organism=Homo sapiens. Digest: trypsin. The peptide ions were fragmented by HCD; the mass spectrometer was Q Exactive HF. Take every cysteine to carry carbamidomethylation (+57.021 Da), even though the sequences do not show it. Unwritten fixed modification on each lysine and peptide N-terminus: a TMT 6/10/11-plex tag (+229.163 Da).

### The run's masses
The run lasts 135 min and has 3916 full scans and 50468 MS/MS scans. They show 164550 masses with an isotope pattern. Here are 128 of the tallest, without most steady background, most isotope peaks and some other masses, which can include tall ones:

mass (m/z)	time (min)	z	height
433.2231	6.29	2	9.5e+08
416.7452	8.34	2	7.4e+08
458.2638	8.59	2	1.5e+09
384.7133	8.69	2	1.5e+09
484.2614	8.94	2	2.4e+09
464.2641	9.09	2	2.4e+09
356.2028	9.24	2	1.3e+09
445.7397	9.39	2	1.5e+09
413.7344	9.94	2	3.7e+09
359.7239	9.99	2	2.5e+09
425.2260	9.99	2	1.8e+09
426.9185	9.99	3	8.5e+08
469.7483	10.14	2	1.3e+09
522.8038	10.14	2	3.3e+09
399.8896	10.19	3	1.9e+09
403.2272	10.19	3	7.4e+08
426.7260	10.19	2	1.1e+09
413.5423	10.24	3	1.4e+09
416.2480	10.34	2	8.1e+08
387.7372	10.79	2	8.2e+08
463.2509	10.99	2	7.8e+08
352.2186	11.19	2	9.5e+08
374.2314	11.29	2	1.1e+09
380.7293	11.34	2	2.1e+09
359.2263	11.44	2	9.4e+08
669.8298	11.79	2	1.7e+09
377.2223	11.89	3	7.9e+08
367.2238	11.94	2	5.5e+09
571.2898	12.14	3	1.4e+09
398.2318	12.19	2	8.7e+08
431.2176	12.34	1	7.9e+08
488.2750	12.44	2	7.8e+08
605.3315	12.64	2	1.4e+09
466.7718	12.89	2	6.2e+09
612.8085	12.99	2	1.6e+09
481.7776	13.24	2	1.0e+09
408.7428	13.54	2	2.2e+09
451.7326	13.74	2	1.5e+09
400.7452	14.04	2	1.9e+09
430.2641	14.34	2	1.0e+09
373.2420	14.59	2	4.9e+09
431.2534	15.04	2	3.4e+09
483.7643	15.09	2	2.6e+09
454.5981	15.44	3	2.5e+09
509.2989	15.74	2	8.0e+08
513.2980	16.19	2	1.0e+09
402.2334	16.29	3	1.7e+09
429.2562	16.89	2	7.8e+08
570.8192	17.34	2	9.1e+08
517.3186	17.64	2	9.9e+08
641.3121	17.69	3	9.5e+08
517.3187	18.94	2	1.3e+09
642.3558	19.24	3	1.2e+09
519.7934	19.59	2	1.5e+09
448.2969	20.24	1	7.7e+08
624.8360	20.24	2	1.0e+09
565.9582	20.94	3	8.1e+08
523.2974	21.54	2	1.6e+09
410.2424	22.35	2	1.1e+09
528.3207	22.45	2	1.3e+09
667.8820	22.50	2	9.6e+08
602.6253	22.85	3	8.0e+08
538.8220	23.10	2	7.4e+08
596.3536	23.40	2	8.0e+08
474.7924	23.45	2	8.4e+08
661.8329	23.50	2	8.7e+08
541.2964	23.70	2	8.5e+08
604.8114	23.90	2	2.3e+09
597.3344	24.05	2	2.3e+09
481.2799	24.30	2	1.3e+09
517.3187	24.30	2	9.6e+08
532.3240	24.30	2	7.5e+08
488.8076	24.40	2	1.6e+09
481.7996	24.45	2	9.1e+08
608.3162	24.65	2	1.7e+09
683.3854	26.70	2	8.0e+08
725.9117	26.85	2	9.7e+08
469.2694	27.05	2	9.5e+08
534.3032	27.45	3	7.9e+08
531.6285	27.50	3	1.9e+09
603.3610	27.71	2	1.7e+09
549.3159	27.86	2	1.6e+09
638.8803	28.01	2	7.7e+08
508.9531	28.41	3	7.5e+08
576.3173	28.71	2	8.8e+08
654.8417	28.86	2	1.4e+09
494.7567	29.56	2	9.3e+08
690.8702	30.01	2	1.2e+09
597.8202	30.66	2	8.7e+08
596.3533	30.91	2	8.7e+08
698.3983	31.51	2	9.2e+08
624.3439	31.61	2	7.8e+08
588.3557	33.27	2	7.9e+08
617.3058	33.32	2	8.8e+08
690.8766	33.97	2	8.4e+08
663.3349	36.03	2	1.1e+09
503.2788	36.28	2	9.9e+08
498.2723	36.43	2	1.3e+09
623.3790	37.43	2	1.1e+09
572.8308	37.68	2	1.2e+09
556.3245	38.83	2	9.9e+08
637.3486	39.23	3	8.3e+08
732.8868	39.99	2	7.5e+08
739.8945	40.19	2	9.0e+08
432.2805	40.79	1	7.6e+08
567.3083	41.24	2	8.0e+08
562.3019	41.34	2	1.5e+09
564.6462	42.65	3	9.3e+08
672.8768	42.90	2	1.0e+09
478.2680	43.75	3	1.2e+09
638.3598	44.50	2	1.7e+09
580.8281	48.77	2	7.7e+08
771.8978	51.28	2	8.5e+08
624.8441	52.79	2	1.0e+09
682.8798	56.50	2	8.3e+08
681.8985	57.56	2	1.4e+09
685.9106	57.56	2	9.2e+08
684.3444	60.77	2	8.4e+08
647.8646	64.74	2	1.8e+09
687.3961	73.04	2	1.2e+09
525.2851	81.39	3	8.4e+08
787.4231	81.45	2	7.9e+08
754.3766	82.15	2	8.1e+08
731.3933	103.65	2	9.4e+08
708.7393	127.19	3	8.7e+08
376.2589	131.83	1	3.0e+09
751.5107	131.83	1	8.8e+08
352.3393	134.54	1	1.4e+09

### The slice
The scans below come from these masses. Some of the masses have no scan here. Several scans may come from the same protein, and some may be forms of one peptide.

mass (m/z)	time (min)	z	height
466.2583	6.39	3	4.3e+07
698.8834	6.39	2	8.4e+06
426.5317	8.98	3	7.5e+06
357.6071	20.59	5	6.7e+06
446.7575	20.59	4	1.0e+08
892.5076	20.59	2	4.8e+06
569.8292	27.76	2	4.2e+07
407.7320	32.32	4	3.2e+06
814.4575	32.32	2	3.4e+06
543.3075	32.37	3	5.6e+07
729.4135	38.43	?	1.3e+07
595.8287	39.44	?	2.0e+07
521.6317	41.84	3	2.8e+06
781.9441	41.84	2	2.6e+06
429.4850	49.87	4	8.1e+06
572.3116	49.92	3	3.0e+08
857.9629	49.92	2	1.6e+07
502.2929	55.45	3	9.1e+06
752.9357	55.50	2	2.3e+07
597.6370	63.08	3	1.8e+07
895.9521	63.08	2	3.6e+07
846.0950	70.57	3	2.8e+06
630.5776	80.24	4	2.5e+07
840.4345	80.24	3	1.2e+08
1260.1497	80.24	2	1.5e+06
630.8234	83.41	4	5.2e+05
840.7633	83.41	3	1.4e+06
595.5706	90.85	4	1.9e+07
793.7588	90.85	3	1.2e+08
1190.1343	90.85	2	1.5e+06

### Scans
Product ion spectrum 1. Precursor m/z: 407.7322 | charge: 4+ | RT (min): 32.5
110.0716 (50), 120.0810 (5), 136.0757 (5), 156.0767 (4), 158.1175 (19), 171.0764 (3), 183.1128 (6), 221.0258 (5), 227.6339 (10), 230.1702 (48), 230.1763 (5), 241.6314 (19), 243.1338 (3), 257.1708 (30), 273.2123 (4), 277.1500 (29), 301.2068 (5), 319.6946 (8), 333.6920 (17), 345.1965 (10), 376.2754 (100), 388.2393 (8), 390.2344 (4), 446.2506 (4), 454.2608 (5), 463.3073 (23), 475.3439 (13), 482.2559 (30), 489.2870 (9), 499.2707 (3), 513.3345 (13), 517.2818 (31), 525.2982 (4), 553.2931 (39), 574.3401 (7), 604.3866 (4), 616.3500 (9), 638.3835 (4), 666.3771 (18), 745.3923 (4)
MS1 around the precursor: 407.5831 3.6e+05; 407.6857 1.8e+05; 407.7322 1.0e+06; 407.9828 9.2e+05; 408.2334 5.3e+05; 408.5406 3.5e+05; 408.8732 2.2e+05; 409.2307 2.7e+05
Peak identities:
mz,ion
376.2754,y1
463.3073,y2
345.1965,b1
482.2559,b2
241.6314,b2^2+
553.2931,b3
277.1500,b3^2+
666.3771,b4
333.6920,b4^2+
390.2344,b5^2+
574.3401,y3-17
454.2608,a2
525.2982,a3
638.3835,a4
243.1338,int. LE
110.0716,H immonium
230.1702,tag ion
Candidates, best first: {"DHALLEEQSK": "very high"}
Protein: Alpha-actinin-4 (ACTN4, O43707)

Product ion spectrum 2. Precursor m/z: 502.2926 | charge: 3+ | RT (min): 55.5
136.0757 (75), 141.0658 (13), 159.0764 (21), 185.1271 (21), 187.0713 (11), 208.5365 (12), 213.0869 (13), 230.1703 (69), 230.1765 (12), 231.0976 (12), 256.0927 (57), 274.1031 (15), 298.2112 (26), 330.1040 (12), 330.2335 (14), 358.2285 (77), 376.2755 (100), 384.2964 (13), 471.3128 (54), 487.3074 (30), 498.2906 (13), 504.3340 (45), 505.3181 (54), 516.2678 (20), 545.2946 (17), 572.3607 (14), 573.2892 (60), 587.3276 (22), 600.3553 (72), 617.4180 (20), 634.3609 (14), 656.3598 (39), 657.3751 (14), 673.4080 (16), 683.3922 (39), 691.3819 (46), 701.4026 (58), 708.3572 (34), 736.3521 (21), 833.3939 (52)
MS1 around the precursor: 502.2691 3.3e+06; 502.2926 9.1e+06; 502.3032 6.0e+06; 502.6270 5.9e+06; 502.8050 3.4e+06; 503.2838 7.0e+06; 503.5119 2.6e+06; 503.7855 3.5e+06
Peak identities:
mz,ion
376.2755,y1
505.3181,y2
634.3609,y3
691.3819,y4
358.2285,b1
471.3128,b2
600.3553,b3
701.4026,b4
487.3074,y2-18
683.3922,b4-18
330.2335,a1
572.3607,a3
673.4080,a4
159.0764,int. GQ(+0.98)-28
187.0713,int. GQ(+0.98)
213.0869,int. ET-18
231.0976,int. ET
230.1703,tag ion
Candidates, best first: {"QLETLGQ(+0.98)EK": "very high"}
Protein: Keratin, type II cytoskeletal 8 (KRT8, P05787) (or a close relative)

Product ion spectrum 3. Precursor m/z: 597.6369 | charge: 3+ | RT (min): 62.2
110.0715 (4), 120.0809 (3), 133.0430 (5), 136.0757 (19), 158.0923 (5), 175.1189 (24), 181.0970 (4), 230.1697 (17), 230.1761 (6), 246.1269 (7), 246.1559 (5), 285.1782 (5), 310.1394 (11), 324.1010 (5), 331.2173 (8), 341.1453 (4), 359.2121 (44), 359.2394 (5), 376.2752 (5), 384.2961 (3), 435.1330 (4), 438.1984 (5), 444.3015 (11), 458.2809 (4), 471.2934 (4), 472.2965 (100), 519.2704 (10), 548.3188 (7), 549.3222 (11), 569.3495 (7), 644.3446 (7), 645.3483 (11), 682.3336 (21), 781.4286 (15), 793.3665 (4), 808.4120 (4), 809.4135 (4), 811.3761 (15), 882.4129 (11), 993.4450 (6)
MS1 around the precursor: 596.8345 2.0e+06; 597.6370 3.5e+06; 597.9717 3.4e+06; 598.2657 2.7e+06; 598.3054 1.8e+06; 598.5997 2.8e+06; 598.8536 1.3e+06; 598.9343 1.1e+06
Peak identities:
mz,ion
175.1189,y1
246.1559,y2
359.2394,y3
519.2704,y4
682.3336,y5
811.3761,y6
882.4129,y7
359.2121,b1
472.2965,b2
569.3495,b3
781.4286,b5
158.0923,y1-17
793.3665,y6-18
993.4450,y8-17
331.2173,a1
444.3015,a2
310.1394,int. PPD
324.1010,int. YC
341.1453,int. PDQ
438.1984,int. PPDQ
133.0430,C(cam) immonium
136.0757,Y immonium
230.1697,tag ion
Candidates, best first: {"ELPPDQAEYCIAR": "very high"}
Protein: Alpha-actinin-4 (ACTN4, O43707) (or a close relative)

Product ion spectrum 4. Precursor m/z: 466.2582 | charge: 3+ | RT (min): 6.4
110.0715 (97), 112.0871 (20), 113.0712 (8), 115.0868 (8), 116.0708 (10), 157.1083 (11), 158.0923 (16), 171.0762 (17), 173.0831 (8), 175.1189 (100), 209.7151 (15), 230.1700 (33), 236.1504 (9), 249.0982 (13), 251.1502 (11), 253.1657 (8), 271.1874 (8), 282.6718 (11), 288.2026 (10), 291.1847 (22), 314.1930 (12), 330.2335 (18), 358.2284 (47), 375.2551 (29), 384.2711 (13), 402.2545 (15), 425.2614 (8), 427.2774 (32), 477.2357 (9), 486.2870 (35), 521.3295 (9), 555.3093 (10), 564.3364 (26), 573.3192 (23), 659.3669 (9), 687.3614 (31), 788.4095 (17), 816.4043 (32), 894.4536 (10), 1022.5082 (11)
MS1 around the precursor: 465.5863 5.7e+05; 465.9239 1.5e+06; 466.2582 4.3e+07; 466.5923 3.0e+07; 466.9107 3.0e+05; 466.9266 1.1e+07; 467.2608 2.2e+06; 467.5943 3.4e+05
Peak identities:
mz,ion
175.1189,y1
291.1847,y4^2+
358.2284,b1
486.2870,b2
573.3192,b3
687.3614,b4
816.4043,b5
477.2357,b6^2+
157.1083,y1-18
158.0923,y1-17
314.1930,y2-17
427.2774,y3-17
564.3364,y4-17
282.6718,y4-17^2+
894.4536,y7-17
1022.5082,y8-17
555.3093,b3-18
330.2335,a1
659.3669,a4
788.4095,a5
251.1502,int. HL
110.0715,H immonium
112.0871,R-17 immonium
230.1700,tag ion
Candidates, best first: {"QQSNEHLRR": "very high"}
Protein: Alpha-actinin-4 (ACTN4, O43707)

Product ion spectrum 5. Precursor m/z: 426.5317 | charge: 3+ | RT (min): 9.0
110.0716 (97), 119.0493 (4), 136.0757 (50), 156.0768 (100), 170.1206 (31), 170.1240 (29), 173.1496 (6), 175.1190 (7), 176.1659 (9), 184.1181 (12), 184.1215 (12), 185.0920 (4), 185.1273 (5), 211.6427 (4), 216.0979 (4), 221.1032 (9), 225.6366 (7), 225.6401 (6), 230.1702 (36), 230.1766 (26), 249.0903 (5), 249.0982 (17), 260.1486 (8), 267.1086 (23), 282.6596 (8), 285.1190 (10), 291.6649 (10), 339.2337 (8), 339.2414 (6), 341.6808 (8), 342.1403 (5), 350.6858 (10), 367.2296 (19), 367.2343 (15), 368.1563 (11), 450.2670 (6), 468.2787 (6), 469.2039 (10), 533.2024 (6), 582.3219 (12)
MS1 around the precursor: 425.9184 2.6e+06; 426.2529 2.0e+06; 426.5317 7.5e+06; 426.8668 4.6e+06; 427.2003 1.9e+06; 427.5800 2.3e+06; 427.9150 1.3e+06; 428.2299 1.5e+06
Peak identities:
mz,ion
156.0768,y1
285.1190,y2
533.2024,y4
267.1086,y4^2+
367.2296,b1
184.1181,b1^2+
468.2787,b2
582.3219,b3
291.6649,b3^2+
368.1563,y3-64
469.2039,y4-64
450.2670,b2-18
225.6366,b2-18^2+
282.6596,b3-18^2+
339.2337,a1
216.0979,int. TN
249.0903,int. TM(+15.99)
110.0716,H immonium
136.0757,Y immonium
230.1702,tag ion
Candidates, best first: {"HTNYTM(+15.99)EH": "very high"}
Protein: Alpha-actinin-4 (ACTN4, O43707) (or a close relative)

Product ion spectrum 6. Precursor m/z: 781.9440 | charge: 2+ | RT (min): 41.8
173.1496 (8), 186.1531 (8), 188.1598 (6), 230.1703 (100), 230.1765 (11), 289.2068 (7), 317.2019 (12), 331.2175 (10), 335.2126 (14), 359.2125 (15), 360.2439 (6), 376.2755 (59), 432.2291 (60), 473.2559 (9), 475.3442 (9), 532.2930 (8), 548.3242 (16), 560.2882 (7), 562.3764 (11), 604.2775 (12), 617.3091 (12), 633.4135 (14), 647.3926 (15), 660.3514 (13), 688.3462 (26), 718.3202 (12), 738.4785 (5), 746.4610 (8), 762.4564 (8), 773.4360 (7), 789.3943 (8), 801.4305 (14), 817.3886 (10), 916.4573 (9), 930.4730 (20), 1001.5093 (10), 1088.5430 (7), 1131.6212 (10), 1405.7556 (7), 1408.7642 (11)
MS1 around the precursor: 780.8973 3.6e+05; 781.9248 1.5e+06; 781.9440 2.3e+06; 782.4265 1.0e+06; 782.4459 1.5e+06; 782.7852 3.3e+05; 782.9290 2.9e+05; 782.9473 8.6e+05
Peak identities:
mz,ion
376.2755,y1
475.3442,y2
562.3764,y3
633.4135,y4
762.4564,y5
359.2125,b1
473.2559,b2
560.2882,b3
617.3091,b4
688.3462,b5
801.4305,b6
930.4730,b7
1001.5093,b8
1088.5430,b9
331.2175,a1
532.2930,a3
660.3514,a5
773.4360,parent-17^2+
230.1703,tag ion
Candidates, best first: {"ENSGAIEASVK": "very high"}
Protein: Protein virilizer homolog (VIRMA, Q69YN4)

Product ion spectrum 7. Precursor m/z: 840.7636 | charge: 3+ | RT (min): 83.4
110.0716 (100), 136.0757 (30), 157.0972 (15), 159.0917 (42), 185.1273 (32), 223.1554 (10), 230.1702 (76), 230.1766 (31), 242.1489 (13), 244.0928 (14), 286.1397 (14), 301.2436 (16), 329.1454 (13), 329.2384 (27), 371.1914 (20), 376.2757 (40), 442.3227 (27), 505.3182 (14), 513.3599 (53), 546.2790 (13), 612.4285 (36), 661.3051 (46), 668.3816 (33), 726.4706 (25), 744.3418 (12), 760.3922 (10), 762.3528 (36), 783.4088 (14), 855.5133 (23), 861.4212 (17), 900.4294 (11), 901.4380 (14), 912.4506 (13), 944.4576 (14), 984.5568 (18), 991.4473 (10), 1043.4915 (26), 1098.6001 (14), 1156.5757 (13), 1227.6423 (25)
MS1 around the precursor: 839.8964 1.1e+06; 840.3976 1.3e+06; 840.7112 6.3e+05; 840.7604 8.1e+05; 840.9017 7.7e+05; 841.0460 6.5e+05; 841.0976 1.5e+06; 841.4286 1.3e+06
Peak identities:
mz,ion
376.2757,y1
505.3182,y2
668.3816,y3
783.4088,y4
912.4506,y5
1043.4915,y6
1156.5757,y7
329.2384,b1
442.3227,b2
513.3599,b3
612.4285,b4
726.4706,b5
855.5133,b6
984.5568,b7
1098.6001,b8
1227.6423,b9
301.2436,a1
185.1273,int. LA
244.0928,int. NQ(+0.98)
110.0716,H immonium
136.0757,Y immonium
230.1702,tag ion
Candidates, best first: {"VLAVNQ(+0.98)ENEHLMEDYEK": "very high"}
Protein: Alpha-actinin-4 (ACTN4, O43707)

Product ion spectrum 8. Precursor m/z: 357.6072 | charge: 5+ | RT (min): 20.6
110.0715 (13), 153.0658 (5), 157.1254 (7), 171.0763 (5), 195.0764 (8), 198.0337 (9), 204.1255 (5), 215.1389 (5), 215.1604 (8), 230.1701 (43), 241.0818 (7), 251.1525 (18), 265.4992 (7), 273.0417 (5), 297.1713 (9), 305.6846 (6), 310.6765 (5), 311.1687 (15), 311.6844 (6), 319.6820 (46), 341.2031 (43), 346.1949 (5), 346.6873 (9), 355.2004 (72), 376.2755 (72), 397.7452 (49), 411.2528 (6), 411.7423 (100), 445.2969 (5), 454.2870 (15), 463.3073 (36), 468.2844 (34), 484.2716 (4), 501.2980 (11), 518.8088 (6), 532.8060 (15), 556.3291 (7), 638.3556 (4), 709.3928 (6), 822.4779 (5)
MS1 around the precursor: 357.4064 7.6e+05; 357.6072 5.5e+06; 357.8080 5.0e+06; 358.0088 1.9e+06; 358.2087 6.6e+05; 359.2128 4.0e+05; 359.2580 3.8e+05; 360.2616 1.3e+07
Against scan 1, the neutral mass is about 156.10 Da heavier. Recurring here: that scan's y1 and y2. Shifted by that mass, divided by the ion's charge: scan 1's b1 to 501.2980 (b2 here), b2 to 638.3556 (b3 here), b2^2+ to 319.6820 (b3^2+ here), b3 to 709.3928 (b4 here), b3^2+ to 355.2004 (b4^2+ here).
Peak identities:
mz,ion
376.2755,y1
463.3073,y2
501.2980,b2
251.1525,b2^2+
638.3556,b3
319.6820,b3^2+
709.3928,b4
355.2004,b4^2+
822.4779,b5
411.7423,b5^2+
468.2844,b6^2+
532.8060,b7^2+
445.2969,y2-18
484.2716,b2-17
310.6765,b3-18^2+
311.1687,b3-17^2+
346.1949,b4-18^2+
346.6873,b4-17^2+
110.0715,H immonium
230.1701,tag ion
Candidates, best first: {"RDHALLEEQSK": "very high"}
Protein: Alpha-actinin-4 (ACTN4, O43707)

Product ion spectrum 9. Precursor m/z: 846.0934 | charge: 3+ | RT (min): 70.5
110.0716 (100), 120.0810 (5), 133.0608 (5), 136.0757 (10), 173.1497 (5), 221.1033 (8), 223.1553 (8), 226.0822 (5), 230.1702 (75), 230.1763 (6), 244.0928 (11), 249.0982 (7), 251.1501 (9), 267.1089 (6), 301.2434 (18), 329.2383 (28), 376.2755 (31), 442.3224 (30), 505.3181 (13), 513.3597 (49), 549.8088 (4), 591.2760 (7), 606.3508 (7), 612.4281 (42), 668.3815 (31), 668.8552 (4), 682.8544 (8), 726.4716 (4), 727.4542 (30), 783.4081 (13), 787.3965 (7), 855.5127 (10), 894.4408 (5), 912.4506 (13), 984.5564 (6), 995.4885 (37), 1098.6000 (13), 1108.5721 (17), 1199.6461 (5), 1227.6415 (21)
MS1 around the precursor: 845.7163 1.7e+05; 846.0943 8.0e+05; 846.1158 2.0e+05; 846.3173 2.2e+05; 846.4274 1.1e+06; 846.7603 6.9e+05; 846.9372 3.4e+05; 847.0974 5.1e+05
Compared with scan 7, this peptide measures about 15.99 Da heavier. The peaks in common include scan 7's b7, b8, b9, y1, y2, y3, y4 and y5.
Peak identities:
mz,ion
376.2755,y1
505.3181,y2
668.3815,y3
783.4081,y4
912.4506,y5
329.2383,b1
442.3224,b2
513.3597,b3
612.4281,b4
727.4542,b5
855.5127,b6
984.5564,b7
1098.6000,b8
1227.6415,b9
682.8544,b10^2+
894.4408,y5-18
995.4885,y6-64
1108.5721,y7-64
301.2434,a1
1199.6461,a9
223.1553,int. HL-28
244.0928,int. N(+0.98)Q
249.0982,int. EH-18
251.1501,int. HL
267.1089,int. EH
110.0716,H immonium
136.0757,Y immonium
230.1702,tag ion
Candidates, best first: {"VLAVN(+0.98)QENEHLM(+15.99)EDYEK": "moderate", "VLAVNQ(+0.98)ENEHLM(+15.99)EDYEK": "very low"}
The fragments leave the site open.
Protein: Alpha-actinin-4 (ACTN4, O43707)

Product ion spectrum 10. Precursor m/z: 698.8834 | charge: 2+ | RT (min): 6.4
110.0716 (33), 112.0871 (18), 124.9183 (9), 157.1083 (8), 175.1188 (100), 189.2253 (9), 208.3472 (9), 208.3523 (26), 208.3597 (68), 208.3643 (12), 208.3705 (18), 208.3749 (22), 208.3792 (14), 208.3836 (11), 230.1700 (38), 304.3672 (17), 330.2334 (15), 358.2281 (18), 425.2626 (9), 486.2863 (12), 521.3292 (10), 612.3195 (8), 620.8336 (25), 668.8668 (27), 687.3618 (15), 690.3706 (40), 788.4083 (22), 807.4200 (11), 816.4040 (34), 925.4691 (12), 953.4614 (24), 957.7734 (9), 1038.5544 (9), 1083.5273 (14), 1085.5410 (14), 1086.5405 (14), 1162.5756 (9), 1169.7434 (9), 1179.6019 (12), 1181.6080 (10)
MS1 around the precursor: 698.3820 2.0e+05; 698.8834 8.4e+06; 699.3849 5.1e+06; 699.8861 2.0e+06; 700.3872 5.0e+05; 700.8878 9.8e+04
The same neutral mass as scan 4, at another charge and at about the same time. The peaks in common include that scan's b1, b2, b4, b5 and y1.
Peak identities:
mz,ion
175.1188,y1
358.2281,b1
486.2863,b2
687.3618,b4
816.4040,b5
953.4614,b6
157.1083,y1-18
807.4200,y6-17
330.2334,a1
788.4083,a5
925.4691,a6
690.3706,parent-17^2+
110.0716,H immonium
112.0871,R-17 immonium
230.1700,tag ion
Candidates, best first: {"QQSNEHLRR": "very high"}
Protein: Alpha-actinin-4 (ACTN4, O43707)

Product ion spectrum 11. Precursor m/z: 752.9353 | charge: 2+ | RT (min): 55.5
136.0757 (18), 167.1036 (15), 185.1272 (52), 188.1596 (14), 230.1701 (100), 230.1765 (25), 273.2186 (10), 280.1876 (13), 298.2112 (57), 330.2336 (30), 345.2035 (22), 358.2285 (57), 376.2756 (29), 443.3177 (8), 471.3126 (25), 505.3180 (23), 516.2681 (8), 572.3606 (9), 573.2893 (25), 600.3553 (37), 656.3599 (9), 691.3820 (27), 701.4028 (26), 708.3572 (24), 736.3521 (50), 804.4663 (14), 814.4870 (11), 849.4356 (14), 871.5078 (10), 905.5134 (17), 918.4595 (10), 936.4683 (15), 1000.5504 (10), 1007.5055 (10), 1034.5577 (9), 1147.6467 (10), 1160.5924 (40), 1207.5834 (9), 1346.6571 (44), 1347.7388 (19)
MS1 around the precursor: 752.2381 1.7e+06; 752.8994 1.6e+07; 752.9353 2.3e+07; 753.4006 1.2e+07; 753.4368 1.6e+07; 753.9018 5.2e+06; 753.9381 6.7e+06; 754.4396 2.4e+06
Same neutral mass as scan 2, in a different charge state and at about the same time. The peaks in common include that scan's b1, b2, b3, b4, y1, y2 and y4.
Peak identities:
mz,ion
376.2756,y1
505.3180,y2
691.3820,y4
804.4663,y5
905.5134,y6
1034.5577,y7
1147.6467,y8
358.2285,b1
471.3126,b2
600.3553,b3
701.4028,b4
814.4870,b5
871.5078,b6
1000.5504,b7
330.2336,a1
443.3177,a2
572.3606,a3
230.1701,tag ion
Candidates, best first: {"QLETLGQ(+0.98)EK": "very high"}
Protein: Keratin, type II cytoskeletal 8 (KRT8, P05787) (or a close relative)

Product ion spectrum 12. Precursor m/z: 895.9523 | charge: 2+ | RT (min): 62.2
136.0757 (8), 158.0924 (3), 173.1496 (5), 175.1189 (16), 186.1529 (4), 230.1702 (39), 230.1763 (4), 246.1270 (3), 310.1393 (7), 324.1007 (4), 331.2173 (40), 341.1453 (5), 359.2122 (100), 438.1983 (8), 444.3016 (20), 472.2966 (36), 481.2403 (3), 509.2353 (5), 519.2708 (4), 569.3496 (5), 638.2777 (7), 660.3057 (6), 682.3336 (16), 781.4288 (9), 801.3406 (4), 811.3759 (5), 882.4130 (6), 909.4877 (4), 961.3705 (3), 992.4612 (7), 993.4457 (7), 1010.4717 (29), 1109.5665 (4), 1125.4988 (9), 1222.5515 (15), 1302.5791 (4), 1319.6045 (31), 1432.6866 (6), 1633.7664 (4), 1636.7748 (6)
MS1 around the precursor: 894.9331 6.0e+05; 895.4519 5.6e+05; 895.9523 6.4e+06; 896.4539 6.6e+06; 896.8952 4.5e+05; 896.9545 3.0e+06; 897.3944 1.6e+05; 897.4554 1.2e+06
Same neutral mass as scan 3, in a different charge state and at about the same time. The peaks in common include scan 3's b2, b3, b5, y1, y4, y5, y6 and y7.
Peak identities:
mz,ion
175.1189,y1
519.2708,y4
682.3336,y5
811.3759,y6
882.4130,y7
1010.4717,y8
1125.4988,y9
1222.5515,y10
1319.6045,y11
660.3057,y11^2+
359.2122,b1
472.2966,b2
569.3496,b3
781.4288,b5
909.4877,b6
1109.5665,b8
158.0924,y1-17
992.4612,y8-18
993.4457,y8-17
1302.5791,y11-17
331.2173,a1
444.3016,a2
310.1393,int. PPD
324.1007,int. YC
341.1453,int. PDQ
438.1983,int. PPDQ
509.2353,int. PPDQA
638.2777,int. PPDQAE
136.0757,Y immonium
230.1702,tag ion
Candidates, best first: {"ELPPDQAEYCIAR": "very high"}
Protein: Alpha-actinin-4 (ACTN4, O43707) (or a close relative)

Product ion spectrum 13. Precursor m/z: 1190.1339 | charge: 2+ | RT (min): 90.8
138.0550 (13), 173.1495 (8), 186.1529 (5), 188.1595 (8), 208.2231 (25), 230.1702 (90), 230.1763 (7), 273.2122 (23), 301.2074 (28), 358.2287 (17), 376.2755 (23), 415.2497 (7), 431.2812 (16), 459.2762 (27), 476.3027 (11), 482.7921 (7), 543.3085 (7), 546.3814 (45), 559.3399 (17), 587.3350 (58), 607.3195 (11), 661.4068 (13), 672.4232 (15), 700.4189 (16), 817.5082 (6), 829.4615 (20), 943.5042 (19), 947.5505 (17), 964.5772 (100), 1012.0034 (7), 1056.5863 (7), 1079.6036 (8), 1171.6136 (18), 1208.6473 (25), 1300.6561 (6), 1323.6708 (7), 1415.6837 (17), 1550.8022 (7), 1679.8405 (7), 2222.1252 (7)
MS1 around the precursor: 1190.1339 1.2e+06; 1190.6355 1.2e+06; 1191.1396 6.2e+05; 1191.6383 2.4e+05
Peak identities:
mz,ion
376.2755,y1
546.3814,y3
661.4068,y4
817.5082,y5
964.5772,y6
1079.6036,y7
1208.6473,y8
1323.6708,y9
1550.8022,y11
1679.8405,y12
301.2074,b1
358.2287,b2
459.2762,b3
587.3350,b4
700.4189,b5
829.4615,b6
943.5042,b7
1056.5863,b8
1171.6136,b9
1300.6561,b10
1415.6837,b11
947.5505,y6-17
273.2122,a1
431.2812,a3
559.3399,a4
672.4232,a5
230.1702,tag ion
Candidates, best first: {"AGTQIENIDEDFRDGLK": "very high"}
Protein: Alpha-actinin-4 (ACTN4, O43707)

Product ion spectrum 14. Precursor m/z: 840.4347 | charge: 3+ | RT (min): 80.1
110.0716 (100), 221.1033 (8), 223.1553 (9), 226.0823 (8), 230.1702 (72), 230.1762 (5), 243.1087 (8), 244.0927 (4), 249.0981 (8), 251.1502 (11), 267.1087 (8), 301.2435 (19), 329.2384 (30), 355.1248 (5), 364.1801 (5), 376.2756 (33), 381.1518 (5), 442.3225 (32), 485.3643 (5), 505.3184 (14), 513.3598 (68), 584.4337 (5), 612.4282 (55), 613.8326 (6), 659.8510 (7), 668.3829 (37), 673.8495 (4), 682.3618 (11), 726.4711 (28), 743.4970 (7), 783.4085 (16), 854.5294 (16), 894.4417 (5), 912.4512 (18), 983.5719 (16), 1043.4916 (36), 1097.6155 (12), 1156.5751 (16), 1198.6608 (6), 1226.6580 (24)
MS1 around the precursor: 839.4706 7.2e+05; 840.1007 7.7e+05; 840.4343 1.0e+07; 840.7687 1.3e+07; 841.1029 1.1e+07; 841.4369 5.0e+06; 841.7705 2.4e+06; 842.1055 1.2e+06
Compared with scan 7, this peptide measures about 0.99 Da lighter. Shared peaks include that scan's b5, y1, y2, y3, y4, y5, y6 and y7. Moved by the same mass: scan 7's b6 to 854.5294, b7 to 983.5719, b8 to 1097.6155, b9 to 1226.6580.
Peak identities:
mz,ion
376.2756,y1
505.3184,y2
668.3829,y3
783.4085,y4
912.4512,y5
1043.4916,y6
1156.5751,y7
329.2384,b1
442.3225,b2
513.3598,b3
612.4282,b4
726.4711,b5
854.5294,b6
983.5719,b7
1097.6155,b8
1226.6580,b9
682.3618,b10^2+
894.4417,y5-18
673.8495,b10-17^2+
301.2435,a1
485.3643,a3
584.4337,a4
1198.6608,a9
223.1553,int. HL-28
226.0823,int. EN-18
243.1087,int. NQ
244.0927,int. EN
249.0981,int. EH-18
251.1502,int. HL
267.1087,int. EH
381.1518,int. NEH
110.0716,H immonium
230.1702,tag ion
Candidates, best first: {"VLAVNQENEHLMEDYEK": "very high"}
Protein: Alpha-actinin-4 (ACTN4, O43707)

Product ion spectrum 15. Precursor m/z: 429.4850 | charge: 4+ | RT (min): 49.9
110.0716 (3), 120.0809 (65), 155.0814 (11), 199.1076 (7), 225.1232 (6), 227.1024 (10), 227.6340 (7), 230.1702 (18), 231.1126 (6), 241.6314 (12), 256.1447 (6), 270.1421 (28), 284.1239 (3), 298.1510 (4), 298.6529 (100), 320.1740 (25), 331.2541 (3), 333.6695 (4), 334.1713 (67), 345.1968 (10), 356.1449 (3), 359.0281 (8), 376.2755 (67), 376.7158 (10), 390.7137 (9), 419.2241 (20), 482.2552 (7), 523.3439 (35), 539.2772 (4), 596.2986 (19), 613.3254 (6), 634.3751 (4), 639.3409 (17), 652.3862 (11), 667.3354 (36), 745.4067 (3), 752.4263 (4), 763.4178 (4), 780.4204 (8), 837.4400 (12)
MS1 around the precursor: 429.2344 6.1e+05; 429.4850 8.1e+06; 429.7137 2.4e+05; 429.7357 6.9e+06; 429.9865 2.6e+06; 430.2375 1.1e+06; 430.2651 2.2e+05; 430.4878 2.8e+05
Peak identities:
mz,ion
376.2755,y1
523.3439,y2
652.3862,y3
345.1968,b1
482.2552,b2
241.6314,b2^2+
539.2772,b3
270.1421,b3^2+
596.2986,b4
298.6529,b4^2+
667.3354,b5
334.1713,b5^2+
780.4204,b6
390.7137,b6^2+
837.4400,b7
419.2241,b7^2+
634.3751,y3-18
763.4178,y4-18
639.3409,a5
752.4263,a6
155.0814,int. GP
199.1076,int. PE-28
227.1024,int. PE
284.1239,int. GPE
356.1449,int. PEE
110.0716,H immonium
120.0809,F immonium
230.1702,tag ion
Candidates, best first: {"DHGGALGPEEFK": "very high"}
Protein: Alpha-actinin-4 (ACTN4, O43707)

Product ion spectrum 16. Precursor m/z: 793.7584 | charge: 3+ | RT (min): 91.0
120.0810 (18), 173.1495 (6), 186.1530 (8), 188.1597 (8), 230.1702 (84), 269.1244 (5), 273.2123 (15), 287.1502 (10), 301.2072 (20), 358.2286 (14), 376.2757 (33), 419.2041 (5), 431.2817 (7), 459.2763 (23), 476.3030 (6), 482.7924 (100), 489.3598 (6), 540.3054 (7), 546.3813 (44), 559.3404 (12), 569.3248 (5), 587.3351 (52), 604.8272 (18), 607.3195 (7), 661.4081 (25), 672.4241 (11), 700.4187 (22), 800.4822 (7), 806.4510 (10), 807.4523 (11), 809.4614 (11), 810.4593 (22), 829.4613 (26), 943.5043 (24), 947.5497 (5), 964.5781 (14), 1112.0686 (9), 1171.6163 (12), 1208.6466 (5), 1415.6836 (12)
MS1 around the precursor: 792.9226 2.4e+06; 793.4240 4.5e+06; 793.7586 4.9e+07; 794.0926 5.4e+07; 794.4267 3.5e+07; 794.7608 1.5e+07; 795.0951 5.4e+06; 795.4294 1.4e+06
Same neutral mass as scan 13, in a different charge state and at about the same time. The peaks in common include scan 13's b7, b9, b11, y1, y3, y4, y6 and y8.
Peak identities:
mz,ion
376.2757,y1
489.3598,y2
546.3813,y3
661.4081,y4
964.5781,y6
482.7924,y6^2+
540.3054,y7^2+
1208.6466,y8
604.8272,y8^2+
301.2072,b1
358.2286,b2
459.2763,b3
587.3351,b4
700.4187,b5
829.4613,b6
943.5043,b7
1171.6163,b9
1415.6836,b11
800.4822,y5-17
947.5497,y6-17
569.3248,b4-18
273.2123,a1
431.2817,a3
559.3404,a4
672.4241,a5
419.2041,int. DFR
120.0810,F immonium
230.1702,tag ion
Candidates, best first: {"AGTQIENIDEDFRDGLK": "very high"}
Protein: Alpha-actinin-4 (ACTN4, O43707)

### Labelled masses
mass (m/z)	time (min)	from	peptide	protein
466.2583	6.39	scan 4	QQSNEHLRR	ACTN4
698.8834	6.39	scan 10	QQSNEHLRR	ACTN4
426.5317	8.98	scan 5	HTNYTM(+15.99)EH	ACTN4 (or a close relative)
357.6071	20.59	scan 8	RDHALLEEQSK	ACTN4
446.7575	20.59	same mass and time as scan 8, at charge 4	RDHALLEEQSK	ACTN4
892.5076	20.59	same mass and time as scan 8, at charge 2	RDHALLEEQSK	ACTN4
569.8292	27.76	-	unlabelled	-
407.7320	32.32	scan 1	DHALLEEQSK	ACTN4
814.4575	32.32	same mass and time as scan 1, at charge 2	DHALLEEQSK	ACTN4
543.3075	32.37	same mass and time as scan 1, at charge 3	DHALLEEQSK	ACTN4
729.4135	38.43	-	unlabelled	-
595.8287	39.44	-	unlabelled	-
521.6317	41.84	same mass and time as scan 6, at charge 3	ENSGAIEASVK	VIRMA
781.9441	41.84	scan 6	ENSGAIEASVK	VIRMA
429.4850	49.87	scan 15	DHGGALGPEEFK	ACTN4
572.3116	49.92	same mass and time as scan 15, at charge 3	DHGGALGPEEFK	ACTN4
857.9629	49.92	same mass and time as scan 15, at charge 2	DHGGALGPEEFK	ACTN4
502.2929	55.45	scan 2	QLETLGQ(+0.98)EK	KRT8 (or a close relative)
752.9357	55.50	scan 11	QLETLGQ(+0.98)EK	KRT8 (or a close relative)
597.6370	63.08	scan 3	ELPPDQAEYCIAR	ACTN4 (or a close relative)
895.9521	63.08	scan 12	ELPPDQAEYCIAR	ACTN4 (or a close relative)
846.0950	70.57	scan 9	VLAVN(+0.98)QENEHLM(+15.99)EDYEK (site uncertain)	ACTN4
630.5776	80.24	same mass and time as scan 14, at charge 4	VLAVNQENEHLMEDYEK	ACTN4
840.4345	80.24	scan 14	VLAVNQENEHLMEDYEK	ACTN4
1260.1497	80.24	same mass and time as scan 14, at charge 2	VLAVNQENEHLMEDYEK	ACTN4
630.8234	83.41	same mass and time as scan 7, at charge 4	VLAVNQ(+0.98)ENEHLMEDYEK	ACTN4
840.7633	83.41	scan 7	VLAVNQ(+0.98)ENEHLMEDYEK	ACTN4
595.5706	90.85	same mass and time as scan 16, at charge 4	AGTQIENIDEDFRDGLK	ACTN4
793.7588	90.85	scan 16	AGTQIENIDEDFRDGLK	ACTN4
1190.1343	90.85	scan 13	AGTQIENIDEDFRDGLK	ACTN4

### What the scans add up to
- Scans 1, 3, 4, 5, 7, 8, 9, 10, 12, 13, 14, 15 and 16: 8 peptides of Alpha-actinin-4 (ACTN4, O43707). These scans cover residues 67-83, 284-300, 633-652, 724-731, 780-791 and 870-882 of its 911 residues. 2 of the peptides could also come from a close relative.